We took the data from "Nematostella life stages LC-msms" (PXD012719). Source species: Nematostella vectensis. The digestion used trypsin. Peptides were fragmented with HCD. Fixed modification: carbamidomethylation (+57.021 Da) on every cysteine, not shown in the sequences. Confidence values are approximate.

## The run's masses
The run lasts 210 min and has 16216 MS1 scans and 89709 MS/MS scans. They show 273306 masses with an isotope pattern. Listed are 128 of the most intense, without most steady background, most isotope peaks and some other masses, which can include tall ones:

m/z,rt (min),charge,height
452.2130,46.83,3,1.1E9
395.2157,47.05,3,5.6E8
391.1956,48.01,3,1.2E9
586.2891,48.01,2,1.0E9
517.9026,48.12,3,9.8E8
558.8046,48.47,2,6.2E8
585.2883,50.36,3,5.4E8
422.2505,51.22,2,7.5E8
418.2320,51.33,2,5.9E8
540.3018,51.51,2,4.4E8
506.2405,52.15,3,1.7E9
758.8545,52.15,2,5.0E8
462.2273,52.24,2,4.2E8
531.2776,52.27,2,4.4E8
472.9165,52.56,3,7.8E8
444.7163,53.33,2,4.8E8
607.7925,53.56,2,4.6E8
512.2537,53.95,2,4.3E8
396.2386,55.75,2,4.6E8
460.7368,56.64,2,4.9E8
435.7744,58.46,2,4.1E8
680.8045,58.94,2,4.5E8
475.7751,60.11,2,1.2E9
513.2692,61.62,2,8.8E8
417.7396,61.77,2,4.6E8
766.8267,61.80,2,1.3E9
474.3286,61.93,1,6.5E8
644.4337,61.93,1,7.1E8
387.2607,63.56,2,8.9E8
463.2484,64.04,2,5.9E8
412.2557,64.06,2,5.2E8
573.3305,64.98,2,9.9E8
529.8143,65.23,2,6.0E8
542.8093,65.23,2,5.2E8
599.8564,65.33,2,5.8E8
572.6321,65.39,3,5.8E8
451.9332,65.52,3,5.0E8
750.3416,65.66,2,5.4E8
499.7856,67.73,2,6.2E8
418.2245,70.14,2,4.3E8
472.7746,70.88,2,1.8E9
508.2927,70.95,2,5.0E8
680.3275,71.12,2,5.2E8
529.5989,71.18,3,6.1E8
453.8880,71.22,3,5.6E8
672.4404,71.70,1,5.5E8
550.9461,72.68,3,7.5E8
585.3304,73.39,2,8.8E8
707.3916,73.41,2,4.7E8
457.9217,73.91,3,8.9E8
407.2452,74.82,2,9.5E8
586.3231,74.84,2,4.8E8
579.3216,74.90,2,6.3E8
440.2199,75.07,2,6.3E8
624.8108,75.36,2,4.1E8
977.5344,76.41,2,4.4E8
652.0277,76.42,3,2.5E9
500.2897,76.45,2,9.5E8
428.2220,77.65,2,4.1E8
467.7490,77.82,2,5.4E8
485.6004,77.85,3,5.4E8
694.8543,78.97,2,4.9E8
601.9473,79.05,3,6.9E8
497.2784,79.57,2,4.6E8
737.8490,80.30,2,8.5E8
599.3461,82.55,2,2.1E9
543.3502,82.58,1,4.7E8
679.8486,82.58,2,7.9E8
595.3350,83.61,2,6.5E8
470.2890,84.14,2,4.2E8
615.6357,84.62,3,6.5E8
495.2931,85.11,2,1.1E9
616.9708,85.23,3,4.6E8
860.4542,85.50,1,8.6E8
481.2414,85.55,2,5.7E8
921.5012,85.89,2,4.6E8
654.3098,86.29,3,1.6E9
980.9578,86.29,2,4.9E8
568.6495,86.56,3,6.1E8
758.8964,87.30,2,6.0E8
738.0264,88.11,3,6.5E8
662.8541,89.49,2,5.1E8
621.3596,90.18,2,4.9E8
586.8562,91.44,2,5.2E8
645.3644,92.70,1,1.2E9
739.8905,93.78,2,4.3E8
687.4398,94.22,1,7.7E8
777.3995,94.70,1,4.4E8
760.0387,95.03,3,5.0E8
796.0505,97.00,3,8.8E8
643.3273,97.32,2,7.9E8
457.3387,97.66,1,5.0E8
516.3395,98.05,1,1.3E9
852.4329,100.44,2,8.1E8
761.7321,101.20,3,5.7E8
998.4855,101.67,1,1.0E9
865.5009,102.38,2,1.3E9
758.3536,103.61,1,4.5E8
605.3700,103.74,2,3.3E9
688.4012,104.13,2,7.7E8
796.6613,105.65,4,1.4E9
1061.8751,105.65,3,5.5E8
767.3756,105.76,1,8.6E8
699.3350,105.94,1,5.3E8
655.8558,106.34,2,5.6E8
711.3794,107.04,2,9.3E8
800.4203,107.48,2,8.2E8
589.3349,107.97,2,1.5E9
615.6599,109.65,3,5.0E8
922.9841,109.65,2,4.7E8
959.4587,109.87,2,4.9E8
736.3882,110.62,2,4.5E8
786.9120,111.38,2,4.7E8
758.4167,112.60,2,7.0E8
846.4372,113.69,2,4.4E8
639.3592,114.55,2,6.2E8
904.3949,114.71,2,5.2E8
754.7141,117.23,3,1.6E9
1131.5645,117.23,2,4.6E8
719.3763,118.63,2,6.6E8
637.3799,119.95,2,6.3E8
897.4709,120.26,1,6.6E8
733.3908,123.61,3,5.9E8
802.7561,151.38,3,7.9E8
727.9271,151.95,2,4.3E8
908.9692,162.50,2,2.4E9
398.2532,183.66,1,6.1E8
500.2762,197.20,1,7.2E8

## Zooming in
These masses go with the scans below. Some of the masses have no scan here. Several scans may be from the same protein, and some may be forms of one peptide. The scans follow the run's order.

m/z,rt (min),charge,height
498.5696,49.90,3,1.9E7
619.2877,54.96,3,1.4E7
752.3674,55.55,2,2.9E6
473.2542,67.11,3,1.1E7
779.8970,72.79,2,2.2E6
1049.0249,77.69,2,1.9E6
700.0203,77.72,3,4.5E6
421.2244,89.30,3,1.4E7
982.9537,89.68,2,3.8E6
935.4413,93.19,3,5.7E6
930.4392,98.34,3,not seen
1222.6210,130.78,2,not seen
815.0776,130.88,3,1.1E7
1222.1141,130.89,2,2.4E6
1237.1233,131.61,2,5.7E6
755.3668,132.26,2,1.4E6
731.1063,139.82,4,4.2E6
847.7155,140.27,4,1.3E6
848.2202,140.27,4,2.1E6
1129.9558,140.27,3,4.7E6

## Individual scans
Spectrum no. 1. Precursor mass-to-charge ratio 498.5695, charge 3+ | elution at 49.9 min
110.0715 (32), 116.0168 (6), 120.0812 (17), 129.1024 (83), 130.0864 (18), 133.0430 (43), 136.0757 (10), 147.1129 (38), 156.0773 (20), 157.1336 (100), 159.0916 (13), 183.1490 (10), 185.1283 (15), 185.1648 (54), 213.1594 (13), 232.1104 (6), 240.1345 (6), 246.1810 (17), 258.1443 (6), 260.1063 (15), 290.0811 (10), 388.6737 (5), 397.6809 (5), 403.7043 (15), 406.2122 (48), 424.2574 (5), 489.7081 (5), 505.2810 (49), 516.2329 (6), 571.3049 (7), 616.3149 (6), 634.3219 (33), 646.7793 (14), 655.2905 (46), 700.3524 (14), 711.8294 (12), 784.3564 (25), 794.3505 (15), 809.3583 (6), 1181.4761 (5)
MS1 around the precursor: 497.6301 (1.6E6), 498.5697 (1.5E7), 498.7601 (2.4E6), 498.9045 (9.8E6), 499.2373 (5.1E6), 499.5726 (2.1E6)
Peptide: no confident match

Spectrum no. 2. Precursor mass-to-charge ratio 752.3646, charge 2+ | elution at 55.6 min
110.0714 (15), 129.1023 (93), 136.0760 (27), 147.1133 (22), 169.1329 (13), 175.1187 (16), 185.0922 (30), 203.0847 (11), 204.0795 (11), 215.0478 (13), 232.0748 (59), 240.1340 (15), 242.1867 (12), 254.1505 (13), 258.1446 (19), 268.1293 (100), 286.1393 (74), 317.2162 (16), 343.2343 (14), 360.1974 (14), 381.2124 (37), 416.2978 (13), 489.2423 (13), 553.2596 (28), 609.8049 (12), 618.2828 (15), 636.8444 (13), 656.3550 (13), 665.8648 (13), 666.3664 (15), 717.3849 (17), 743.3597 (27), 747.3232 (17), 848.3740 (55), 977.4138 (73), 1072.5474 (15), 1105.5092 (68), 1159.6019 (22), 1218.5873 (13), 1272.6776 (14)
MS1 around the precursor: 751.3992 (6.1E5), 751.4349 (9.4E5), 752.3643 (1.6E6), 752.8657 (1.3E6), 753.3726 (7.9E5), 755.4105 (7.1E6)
Peptide: [Acetyl]-AATIKETEEENAR
Posterior probability: 0.99
What each peak is:
175.1187: y1
185.0922: b2
242.1867: int(IK)
258.1446: a3
268.1293: b3-H2O
286.1393: b3
343.2343: int(TIK)
360.1974: y3
381.2124: b4-H2O
489.2423: y4
553.2596: y9(2+)
609.8049: y10(2+)
618.2828: y5
656.3550: b6
743.3597: precursor-H2O(2+)
747.3232: y6
848.3740: y7
977.4138: y8
1105.5092: y9
1218.5873: y10

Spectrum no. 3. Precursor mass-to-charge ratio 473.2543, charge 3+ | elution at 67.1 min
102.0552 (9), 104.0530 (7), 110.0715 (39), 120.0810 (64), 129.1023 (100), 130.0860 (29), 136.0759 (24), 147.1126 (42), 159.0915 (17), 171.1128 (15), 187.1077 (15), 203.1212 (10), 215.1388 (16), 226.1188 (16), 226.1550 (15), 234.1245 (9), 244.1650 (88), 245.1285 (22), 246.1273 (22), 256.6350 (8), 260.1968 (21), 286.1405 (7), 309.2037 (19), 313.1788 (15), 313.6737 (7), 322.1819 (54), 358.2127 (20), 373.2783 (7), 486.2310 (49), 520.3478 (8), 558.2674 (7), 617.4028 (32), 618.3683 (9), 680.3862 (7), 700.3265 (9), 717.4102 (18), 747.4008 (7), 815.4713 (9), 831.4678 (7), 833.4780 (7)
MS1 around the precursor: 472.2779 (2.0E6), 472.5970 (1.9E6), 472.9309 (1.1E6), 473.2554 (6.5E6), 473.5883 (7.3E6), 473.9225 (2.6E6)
Peptide: HKYEIEFNIPK
Posterior probability: 0.99
What each peak is:
102.0552: E immonium
110.0715: H immonium
120.0810: F immonium
129.1023: y1-H2O
130.0860: y1-NH3
136.0759: Y immonium
147.1126: y1
226.1550: y2-H2O
244.1650: y2
558.2674: b4
618.3683: y5
747.4008: y6

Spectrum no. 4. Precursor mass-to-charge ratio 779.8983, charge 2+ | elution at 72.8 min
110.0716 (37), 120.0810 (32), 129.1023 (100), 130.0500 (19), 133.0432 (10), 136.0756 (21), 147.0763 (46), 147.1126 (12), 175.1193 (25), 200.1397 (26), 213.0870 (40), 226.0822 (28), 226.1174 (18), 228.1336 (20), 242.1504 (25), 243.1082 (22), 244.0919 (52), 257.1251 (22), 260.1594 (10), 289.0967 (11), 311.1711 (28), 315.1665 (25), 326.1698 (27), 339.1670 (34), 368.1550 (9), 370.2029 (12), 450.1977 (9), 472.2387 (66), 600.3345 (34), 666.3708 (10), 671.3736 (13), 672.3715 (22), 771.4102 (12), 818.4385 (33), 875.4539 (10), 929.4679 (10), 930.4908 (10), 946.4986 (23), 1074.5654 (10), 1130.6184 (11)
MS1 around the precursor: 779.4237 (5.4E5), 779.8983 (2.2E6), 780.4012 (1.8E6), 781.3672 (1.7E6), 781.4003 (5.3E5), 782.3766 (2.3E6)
Peptide: ENLQQQFAKPDIQ
Posterior probability: 0.99
What each peak is:
120.0810: F immonium
130.0500: y1-NH3
147.0763: y1
200.1397: int(AK)
213.0870: int(PD)
226.0822: b2-H2O
228.1336: int(NL)
242.1504: y2-H2O
244.0919: b2
257.1251: int(QQ)
260.1594: y2
326.1698: int(PDI)
339.1670: b3-H2O
472.2387: y4
600.3345: y5
671.3736: y6
818.4385: y7
929.4679: y8-NH3
946.4986: y8
1074.5654: y9

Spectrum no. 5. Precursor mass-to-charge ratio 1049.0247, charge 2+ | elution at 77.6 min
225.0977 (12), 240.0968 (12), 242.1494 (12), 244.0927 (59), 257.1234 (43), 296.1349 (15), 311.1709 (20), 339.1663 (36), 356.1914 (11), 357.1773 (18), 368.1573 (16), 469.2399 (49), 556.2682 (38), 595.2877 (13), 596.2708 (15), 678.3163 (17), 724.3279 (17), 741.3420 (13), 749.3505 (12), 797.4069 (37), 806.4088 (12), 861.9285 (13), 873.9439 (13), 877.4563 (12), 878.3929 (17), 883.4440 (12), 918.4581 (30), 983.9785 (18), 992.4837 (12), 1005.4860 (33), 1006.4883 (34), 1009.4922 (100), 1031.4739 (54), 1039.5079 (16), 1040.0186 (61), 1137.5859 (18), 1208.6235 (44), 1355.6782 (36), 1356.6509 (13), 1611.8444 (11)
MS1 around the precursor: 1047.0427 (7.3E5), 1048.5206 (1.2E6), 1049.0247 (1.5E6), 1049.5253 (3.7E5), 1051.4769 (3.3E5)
Peptide: ENLQQQFAKPDIQSHAEL via the M+1 peak
Posterior probability: 0.99
What each peak is:
225.0977: int(SH)
242.1494: int(LQ)
244.0927: b2
257.1234: int(QQ)
296.1349: int(SHA)
339.1663: b3-H2O
356.1914: int(NLQ)
357.1773: b3
469.2399: y4
556.2682: y5
595.2877: b5-H2O
596.2708: b5-NH3
678.3163: int(PDIQSH)
724.3279: b6-NH3
741.3420: b6
797.4069: y7
806.4088: y14(2+)
861.9285: y15-NH3(2+)
873.9439: b15-H2O(2+)
918.4581: b16(2+)
992.4837: y9-NH3
1009.4922: y9
1039.5079: precursor-H2O(2+)
1040.0186: precursor-NH3(2+)
1137.5859: y10
1208.6235: y11
1355.6782: y12
1611.8444: y14

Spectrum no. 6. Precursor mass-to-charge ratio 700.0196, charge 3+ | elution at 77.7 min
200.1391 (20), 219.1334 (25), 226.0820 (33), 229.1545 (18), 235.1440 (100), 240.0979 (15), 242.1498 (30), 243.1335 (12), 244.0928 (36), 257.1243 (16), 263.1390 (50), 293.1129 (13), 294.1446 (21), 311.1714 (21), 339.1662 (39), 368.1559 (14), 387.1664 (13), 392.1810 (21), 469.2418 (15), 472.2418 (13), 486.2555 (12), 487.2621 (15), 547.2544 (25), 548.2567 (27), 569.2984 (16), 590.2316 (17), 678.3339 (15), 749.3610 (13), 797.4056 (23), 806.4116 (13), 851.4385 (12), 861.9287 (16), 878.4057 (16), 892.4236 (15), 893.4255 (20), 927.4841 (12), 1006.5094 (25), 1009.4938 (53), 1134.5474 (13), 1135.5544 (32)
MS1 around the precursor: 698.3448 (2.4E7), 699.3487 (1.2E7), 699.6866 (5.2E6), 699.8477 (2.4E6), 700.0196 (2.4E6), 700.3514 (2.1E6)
Peptide: ENLQQQFAKPDIQSHAEL via the M+2 peak
Posterior probability: 0.90
What each peak is:
226.0820: b2-H2O
243.1335: y2-H2O
244.0928: b2
339.1662: b3-H2O
469.2418: y4
569.2984: y10(2+)
806.4116: y14(2+)
861.9287: y15-NH3(2+)
1009.4938: y9

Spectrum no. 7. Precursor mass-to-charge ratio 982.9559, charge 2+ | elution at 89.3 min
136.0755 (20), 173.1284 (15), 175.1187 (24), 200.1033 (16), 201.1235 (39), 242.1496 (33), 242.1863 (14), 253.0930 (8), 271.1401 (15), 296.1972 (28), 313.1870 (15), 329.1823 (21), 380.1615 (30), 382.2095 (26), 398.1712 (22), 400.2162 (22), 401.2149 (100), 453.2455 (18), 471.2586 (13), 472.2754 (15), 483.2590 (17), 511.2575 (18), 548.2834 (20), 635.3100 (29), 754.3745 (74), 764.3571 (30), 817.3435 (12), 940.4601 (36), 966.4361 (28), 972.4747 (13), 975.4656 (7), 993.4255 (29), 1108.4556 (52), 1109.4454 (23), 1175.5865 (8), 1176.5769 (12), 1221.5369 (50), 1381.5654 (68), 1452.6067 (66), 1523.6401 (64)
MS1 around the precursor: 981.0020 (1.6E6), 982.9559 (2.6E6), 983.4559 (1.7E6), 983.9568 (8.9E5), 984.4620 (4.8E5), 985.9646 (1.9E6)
Peptide: ISIQAACLDNDESFPER
Posterior probability: 0.99
What each peak is:
173.1284: a2
175.1187: y1
200.1033: int(QA)
201.1235: b2
242.1496: int(IQ)
271.1401: int(QAA)
296.1972: b3-H2O
313.1870: int(IQA)
329.1823: int(SIQ)
400.2162: int(SIQA)
401.2149: y3
548.2834: y4
635.3100: y5
764.3571: y6
817.3435: y14-H2O(2+)
972.4747: b9
993.4255: y8
1108.4556: y9
1221.5369: y10
1381.5654: y11
1452.6067: y12
1523.6401: y13

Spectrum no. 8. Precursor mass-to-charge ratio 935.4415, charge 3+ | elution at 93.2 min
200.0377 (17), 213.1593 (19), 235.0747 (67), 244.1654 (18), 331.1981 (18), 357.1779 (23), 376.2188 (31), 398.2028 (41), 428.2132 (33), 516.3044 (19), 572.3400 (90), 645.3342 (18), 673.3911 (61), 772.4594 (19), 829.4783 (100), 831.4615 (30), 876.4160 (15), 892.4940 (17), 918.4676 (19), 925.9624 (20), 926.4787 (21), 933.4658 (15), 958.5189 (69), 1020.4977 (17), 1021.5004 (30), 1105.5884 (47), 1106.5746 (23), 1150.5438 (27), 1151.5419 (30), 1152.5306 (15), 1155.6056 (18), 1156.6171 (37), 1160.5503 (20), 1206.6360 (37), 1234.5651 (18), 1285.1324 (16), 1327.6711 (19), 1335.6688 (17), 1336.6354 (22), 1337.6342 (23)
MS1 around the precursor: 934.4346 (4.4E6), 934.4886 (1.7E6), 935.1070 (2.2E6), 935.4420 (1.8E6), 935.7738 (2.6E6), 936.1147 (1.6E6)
Peptide: SM[Oxidation]PDGKPFSFTEQETFEGVTPVSAAK via the M+1 peak
Posterior probability: 0.90
What each peak is:
235.0747: b2
376.2188: y4
398.2028: int(PDGK)
572.3400: y6
673.3911: y7
772.4594: y8
829.4783: y9
958.5189: y10
1105.5884: y11
1206.6360: y12
1285.1324: y24(2+)
1335.6688: y13

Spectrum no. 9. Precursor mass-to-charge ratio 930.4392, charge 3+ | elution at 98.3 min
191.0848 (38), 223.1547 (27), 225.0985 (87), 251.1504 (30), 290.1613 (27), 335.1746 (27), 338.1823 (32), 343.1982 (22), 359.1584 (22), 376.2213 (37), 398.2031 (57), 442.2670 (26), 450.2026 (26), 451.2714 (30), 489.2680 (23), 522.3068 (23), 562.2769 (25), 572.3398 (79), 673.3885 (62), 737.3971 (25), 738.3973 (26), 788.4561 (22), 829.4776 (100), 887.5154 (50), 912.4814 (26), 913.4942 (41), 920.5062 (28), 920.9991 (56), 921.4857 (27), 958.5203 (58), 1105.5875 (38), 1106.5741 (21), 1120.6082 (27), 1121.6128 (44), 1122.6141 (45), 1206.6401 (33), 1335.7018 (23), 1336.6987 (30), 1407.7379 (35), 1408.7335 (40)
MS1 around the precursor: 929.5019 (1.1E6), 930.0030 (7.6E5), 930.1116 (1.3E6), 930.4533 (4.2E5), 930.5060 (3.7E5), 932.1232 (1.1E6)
Peptide: SMPDGKPFSFTEQ[Deamidated]ETFEGVTPVSAAK via the M+1 peak
Posterior probability: 0.70
Other possibilities: SMPDGKPFSFTEQETFEGVTPVSAAK via the M+2 peak (prob. 0.20)
The extra dalton could be deamidation or an isotope peak.
What each peak is (top candidate):
191.0848: a2
376.2213: y4
398.2031: int(PDGK)
572.3398: y6
673.3885: y7
829.4776: y9
958.5203: y10
1105.5875: y11
1206.6401: y12

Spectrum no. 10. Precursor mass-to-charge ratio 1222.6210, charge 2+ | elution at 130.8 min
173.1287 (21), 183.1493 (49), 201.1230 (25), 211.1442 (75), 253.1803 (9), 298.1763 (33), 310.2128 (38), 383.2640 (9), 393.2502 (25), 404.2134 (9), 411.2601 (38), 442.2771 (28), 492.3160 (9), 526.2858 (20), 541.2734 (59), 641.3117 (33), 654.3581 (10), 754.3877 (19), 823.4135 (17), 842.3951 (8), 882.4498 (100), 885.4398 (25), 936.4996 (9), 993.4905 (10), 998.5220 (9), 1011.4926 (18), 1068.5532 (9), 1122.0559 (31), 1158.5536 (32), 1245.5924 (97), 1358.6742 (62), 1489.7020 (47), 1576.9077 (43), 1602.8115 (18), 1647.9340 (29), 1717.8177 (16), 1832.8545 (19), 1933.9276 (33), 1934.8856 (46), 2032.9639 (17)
Peptide: SLPIVTDDLMISFEPMLHQEK via the M+1 peak
Posterior probability: 0.99
What each peak is:
173.1287: a2
183.1493: int(LP-CO)
201.1230: b2
211.1442: int(LP)
298.1763: b3
310.2128: int(PIV)
383.2640: a4
393.2502: b4-H2O
404.2134: y3
411.2601: b4
492.3160: b5-H2O
526.2858: int(PIVTD)
541.2734: y4
641.3117: int(PIVTDD)
654.3581: y5
823.4135: b8-H2O
882.4498: y7
936.4996: b9-H2O
993.4905: y8-H2O
1011.4926: y8
1122.0559: y19(2+)
1158.5536: y9
1245.5924: y10
1358.6742: y11
1602.8115: y13
1717.8177: y14
1832.8545: y15
2032.9639: y17

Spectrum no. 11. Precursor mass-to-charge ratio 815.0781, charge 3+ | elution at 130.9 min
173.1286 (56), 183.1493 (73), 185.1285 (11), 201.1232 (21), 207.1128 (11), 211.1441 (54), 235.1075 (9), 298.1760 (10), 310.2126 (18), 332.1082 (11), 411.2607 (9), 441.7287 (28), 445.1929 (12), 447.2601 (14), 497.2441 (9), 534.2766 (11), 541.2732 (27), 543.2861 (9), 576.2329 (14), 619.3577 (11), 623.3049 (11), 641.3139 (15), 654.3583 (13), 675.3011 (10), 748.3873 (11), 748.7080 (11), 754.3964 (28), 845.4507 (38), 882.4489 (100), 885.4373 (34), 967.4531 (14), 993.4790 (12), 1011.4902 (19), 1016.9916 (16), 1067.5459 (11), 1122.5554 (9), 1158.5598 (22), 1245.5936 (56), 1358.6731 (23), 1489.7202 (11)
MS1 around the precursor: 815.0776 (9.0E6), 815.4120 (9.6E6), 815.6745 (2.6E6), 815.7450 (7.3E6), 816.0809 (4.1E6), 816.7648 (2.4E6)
Peptide: SLPIVTDDLMISFEPMLHQEK
Posterior probability: 0.99
What each peak is:
173.1286: a2
183.1493: int(LP-CO)
201.1232: b2
207.1128: int(SF-CO)
211.1441: int(LP)
235.1075: int(SF)
298.1760: b3
310.2126: int(PIV)
332.1082: int(TDD)
411.2607: b4
441.7287: y7(2+)
445.1929: int(TDDL)
497.2441: y8-H2O(2+)
541.2732: y4
623.3049: y10(2+)
641.3139: int(PIVTDD)
654.3583: y5
882.4489: y7
967.4531: y16(2+)
993.4790: y8-H2O
1011.4902: y8
1016.9916: y17(2+)
1067.5459: b10-H2O
1158.5598: y9
1245.5936: y10
1358.6731: y11
1489.7202: y12

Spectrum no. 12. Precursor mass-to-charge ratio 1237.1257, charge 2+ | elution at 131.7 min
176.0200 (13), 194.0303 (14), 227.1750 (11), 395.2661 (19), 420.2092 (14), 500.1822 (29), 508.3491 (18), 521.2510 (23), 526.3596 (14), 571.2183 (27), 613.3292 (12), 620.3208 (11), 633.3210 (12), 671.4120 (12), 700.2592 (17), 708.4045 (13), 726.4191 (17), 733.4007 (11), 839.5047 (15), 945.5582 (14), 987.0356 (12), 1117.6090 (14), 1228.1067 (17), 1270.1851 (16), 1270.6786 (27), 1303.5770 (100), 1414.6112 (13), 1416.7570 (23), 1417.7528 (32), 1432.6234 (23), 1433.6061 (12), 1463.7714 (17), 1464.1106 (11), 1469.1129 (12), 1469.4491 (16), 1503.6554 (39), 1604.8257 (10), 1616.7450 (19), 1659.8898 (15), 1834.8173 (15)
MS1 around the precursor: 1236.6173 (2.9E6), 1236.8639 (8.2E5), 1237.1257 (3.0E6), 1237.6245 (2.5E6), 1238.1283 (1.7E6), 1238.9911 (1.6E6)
Peptide: ILLSVISMLAEPNDESGANVDASK
Posterior probability: 0.90
What each peak is:
227.1750: b2
420.2092: y4
508.3491: b5-H2O
526.3596: b5
633.3210: y6
839.5047: b8-H2O
1303.5770: y13
1414.6112: y14-H2O
1432.6234: y14
1503.6554: y15
1616.7450: y16
1834.8173: y18

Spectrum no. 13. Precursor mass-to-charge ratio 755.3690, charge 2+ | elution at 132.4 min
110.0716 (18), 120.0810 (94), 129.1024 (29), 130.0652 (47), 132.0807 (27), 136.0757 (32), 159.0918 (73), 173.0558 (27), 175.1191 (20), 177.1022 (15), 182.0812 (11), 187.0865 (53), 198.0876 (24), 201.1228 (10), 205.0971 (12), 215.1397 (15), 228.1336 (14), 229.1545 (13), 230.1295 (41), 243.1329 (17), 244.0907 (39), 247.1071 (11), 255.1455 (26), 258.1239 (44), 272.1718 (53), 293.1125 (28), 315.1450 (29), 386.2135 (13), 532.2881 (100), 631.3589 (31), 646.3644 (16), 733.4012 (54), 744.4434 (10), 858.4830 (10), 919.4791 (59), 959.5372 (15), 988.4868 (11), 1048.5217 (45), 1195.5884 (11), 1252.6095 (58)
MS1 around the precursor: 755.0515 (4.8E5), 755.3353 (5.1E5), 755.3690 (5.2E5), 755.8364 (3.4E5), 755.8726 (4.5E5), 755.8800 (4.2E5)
Peptide: AWGFEWSIFNPR
Posterior probability: 0.99
What each peak is:
120.0810: F immonium
159.0918: W immonium
175.1191: y1
177.1022: int(GF-CO)
201.1228: int(SI)
205.0971: int(GF)
230.1295: a2
255.1455: y2-NH3
258.1239: b2
272.1718: y2
315.1450: b3
386.2135: y3
646.3644: y5
733.4012: y6
919.4791: y7
1048.5217: y8
1195.5884: y9
1252.6095: y10

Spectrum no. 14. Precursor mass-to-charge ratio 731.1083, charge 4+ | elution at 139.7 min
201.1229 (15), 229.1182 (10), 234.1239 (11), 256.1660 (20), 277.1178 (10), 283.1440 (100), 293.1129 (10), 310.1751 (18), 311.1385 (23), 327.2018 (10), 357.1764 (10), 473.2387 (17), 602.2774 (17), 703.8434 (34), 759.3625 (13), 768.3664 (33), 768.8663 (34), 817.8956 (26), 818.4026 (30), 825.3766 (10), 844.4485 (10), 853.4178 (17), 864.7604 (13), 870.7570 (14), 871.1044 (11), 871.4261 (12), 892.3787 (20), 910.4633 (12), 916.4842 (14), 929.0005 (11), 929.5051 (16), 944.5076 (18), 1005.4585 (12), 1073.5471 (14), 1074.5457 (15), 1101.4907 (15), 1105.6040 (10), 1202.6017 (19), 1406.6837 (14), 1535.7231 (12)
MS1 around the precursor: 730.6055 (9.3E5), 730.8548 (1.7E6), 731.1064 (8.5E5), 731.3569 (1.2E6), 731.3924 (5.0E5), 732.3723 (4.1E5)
Peptide: FYEEQKFELAVEGFEETLKEYYK via the M+2 peak
Posterior probability: 0.99
What each peak is:
201.1229: int(VE-CO)
229.1182: int(VE)
277.1178: int(FE)
283.1440: a2
293.1129: int(YE)
310.1751: y2
311.1385: b2
357.1764: y5-NH3(2+)
473.2387: y3
602.2774: y4
703.8434: y11(2+)
759.3625: y12-H2O(2+)
768.3664: y12(2+)
768.8663: y12(2+)+i
817.8956: y13(2+)
818.4026: y13(2+)+i
825.3766: b6
853.4178: y14(2+)
944.5076: y7
1073.5471: y8
1074.5457: y8+i
1101.4907: b8
1202.6017: y9
1406.6837: y11
1535.7231: y12

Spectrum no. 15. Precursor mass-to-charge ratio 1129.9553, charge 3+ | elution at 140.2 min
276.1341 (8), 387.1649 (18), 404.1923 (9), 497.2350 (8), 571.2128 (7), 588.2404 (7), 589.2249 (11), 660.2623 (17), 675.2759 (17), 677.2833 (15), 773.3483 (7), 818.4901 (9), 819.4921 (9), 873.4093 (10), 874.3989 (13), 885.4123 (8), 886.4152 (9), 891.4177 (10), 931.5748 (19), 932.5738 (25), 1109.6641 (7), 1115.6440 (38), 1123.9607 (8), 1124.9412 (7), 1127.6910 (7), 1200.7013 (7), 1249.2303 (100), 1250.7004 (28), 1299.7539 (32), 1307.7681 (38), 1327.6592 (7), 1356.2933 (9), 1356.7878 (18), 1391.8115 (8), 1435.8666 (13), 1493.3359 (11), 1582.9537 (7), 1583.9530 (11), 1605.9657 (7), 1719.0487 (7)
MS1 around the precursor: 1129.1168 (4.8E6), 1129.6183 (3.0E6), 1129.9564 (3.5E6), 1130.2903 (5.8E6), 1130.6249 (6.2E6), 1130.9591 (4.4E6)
Peptide: QFQSDALTPGLPGLEDLGIKPTPLGAEAIAVLR
Posterior probability: 0.90
What each peak is:
276.1341: b2
387.1649: b3-NH3
404.1923: b3
588.2404: b5-H2O
589.2249: b5-NH3
660.2623: b6-NH3
677.2833: b6
773.3483: b7-NH3
873.4093: b8-H2O
874.3989: b8-NH3
891.4177: b8
1109.6641: y11
1115.6440: y22(2+)
1123.9607: precursor-H2O(3+)
1200.7013: y24(2+)
1249.2303: y25(2+)
1299.7539: y26(2+)
1307.7681: y13
1356.2933: y27(2+)
1356.7878: y27(2+)+i
1391.8115: y28(2+)
1435.8666: y14
1605.9657: y16
1719.0487: y17

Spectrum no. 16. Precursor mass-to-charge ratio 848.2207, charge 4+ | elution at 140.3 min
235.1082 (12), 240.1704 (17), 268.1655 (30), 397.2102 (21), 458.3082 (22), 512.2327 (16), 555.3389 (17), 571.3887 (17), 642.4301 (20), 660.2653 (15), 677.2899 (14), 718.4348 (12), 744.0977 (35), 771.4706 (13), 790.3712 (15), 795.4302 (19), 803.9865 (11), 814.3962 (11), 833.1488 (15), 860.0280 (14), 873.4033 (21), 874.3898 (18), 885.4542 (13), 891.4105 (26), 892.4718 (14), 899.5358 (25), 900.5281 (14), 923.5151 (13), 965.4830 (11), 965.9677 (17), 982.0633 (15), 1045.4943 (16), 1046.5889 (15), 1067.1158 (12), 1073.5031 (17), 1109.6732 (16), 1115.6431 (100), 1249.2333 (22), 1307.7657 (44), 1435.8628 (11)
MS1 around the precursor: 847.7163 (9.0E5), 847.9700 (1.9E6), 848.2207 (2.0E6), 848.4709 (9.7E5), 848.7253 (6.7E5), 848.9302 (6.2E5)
Peptide: QFQSDALTPGLPGLEDLGIKPTPLGAEAIAVLR via the M+2 peak
Posterior probability: 0.99
What each peak is:
268.1655: int(PGL)
397.2102: int(PGLE)
458.3082: y4
512.2327: int(PGLED)
555.3389: y11(2+)
571.3887: y5
642.4301: y6
660.2653: b6-NH3
677.2899: b6
718.4348: y14(2+)
744.0977: y22(3+)
771.4706: y7
790.3712: b7
833.1488: y25(3+)
860.0280: y17(2+)
873.4033: b8-H2O
874.3898: b8-NH3
899.5358: y9
982.0633: y19(2+)
1045.4943: b10
1067.1158: y21(2+)
1109.6732: y11
1115.6431: y22(2+)
1249.2333: y25(2+)
1307.7657: y13
1435.8628: y14

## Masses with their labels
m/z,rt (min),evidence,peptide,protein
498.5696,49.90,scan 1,not assigned,-
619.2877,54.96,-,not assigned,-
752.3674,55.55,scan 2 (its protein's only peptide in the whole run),[Acetyl]-AATIKETEEENAR,FYVE-type domain-containing protein (A7SKV8) (rests on one peptide)
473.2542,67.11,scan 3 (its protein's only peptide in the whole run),HKYEIEFNIPK,Adipose-secreted signaling protein (A7SK21) (rests on one peptide)
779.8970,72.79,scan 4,ENLQQQFAKPDIQ,procollagen-proline 3-dioxygenase (A7RU51)
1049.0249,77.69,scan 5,ENLQQQFAKPDIQSHAEL via the M+1 peak,procollagen-proline 3-dioxygenase (A7RU51)
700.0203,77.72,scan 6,ENLQQQFAKPDIQSHAEL via the M+2 peak,procollagen-proline 3-dioxygenase (A7RU51)
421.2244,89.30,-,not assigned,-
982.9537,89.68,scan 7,ISIQAACLDNDESFPER,Allantoate amidinohydrolase (A7SUH3)
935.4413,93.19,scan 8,SM[Oxidation]PDGKPFSFTEQETFEGVTPVSAAK via the M+1 peak,procollagen-proline 3-dioxygenase (A7RU51)
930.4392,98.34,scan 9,SMPDGKPFSFTEQ[Deamidated]ETFEGVTPVSAAK via the M+1 peak (uncertain),procollagen-proline 3-dioxygenase (A7RU51)
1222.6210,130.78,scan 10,SLPIVTDDLMISFEPMLHQEK via the M+1 peak,procollagen-proline 3-dioxygenase (A7RU51)
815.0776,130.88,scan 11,SLPIVTDDLMISFEPMLHQEK,procollagen-proline 3-dioxygenase (A7RU51)
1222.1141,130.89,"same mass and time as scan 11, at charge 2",SLPIVTDDLMISFEPMLHQEK,procollagen-proline 3-dioxygenase (A7RU51)
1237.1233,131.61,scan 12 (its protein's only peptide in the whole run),ILLSVISMLAEPNDESGANVDASK,Ubiquitin-conjugating enzyme E2 G2 (A7RHV4) (rests on one peptide)
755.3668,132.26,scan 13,AWGFEWSIFNPR,"NADH dehydrogenase [ubiquinone] 1 alpha subcomplex subunit 9, mitochondrial (A7SNV3)"
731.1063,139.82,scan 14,FYEEQKFELAVEGFEETLKEYYK via the M+2 peak,procollagen-proline 3-dioxygenase (A7RU51)
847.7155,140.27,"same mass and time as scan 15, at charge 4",QFQSDALTPGLPGLEDLGIKPTPLGAEAIAVLR,"NADH dehydrogenase [ubiquinone] 1 alpha subcomplex subunit 9, mitochondrial (A7SNV3)"
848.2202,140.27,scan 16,QFQSDALTPGLPGLEDLGIKPTPLGAEAIAVLR via the M+2 peak,"NADH dehydrogenase [ubiquinone] 1 alpha subcomplex subunit 9, mitochondrial (A7SNV3)"
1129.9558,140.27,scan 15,QFQSDALTPGLPGLEDLGIKPTPLGAEAIAVLR,"NADH dehydrogenase [ubiquinone] 1 alpha subcomplex subunit 9, mitochondrial (A7SNV3)"

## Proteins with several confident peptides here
- Scans 4, 5, 6, 8, 9, 10, 11 and 14: 5 peptides of procollagen-proline 3-dioxygenase (NEMVEDRAFT_v1g182009, A7RU51). These scans cover residues 10-30, 37-59, 277-302 and 483-500 of its 500 residues.
- Scans 13, 15 and 16: 2 peptides of NADH dehydrogenase [ubiquinone] 1 alpha subcomplex subunit 9, mitochondrial (NEMVEDRAFT_v1g246453, A7SNV3). These scans cover residues 295-306 and 315-347 of its 372 residues.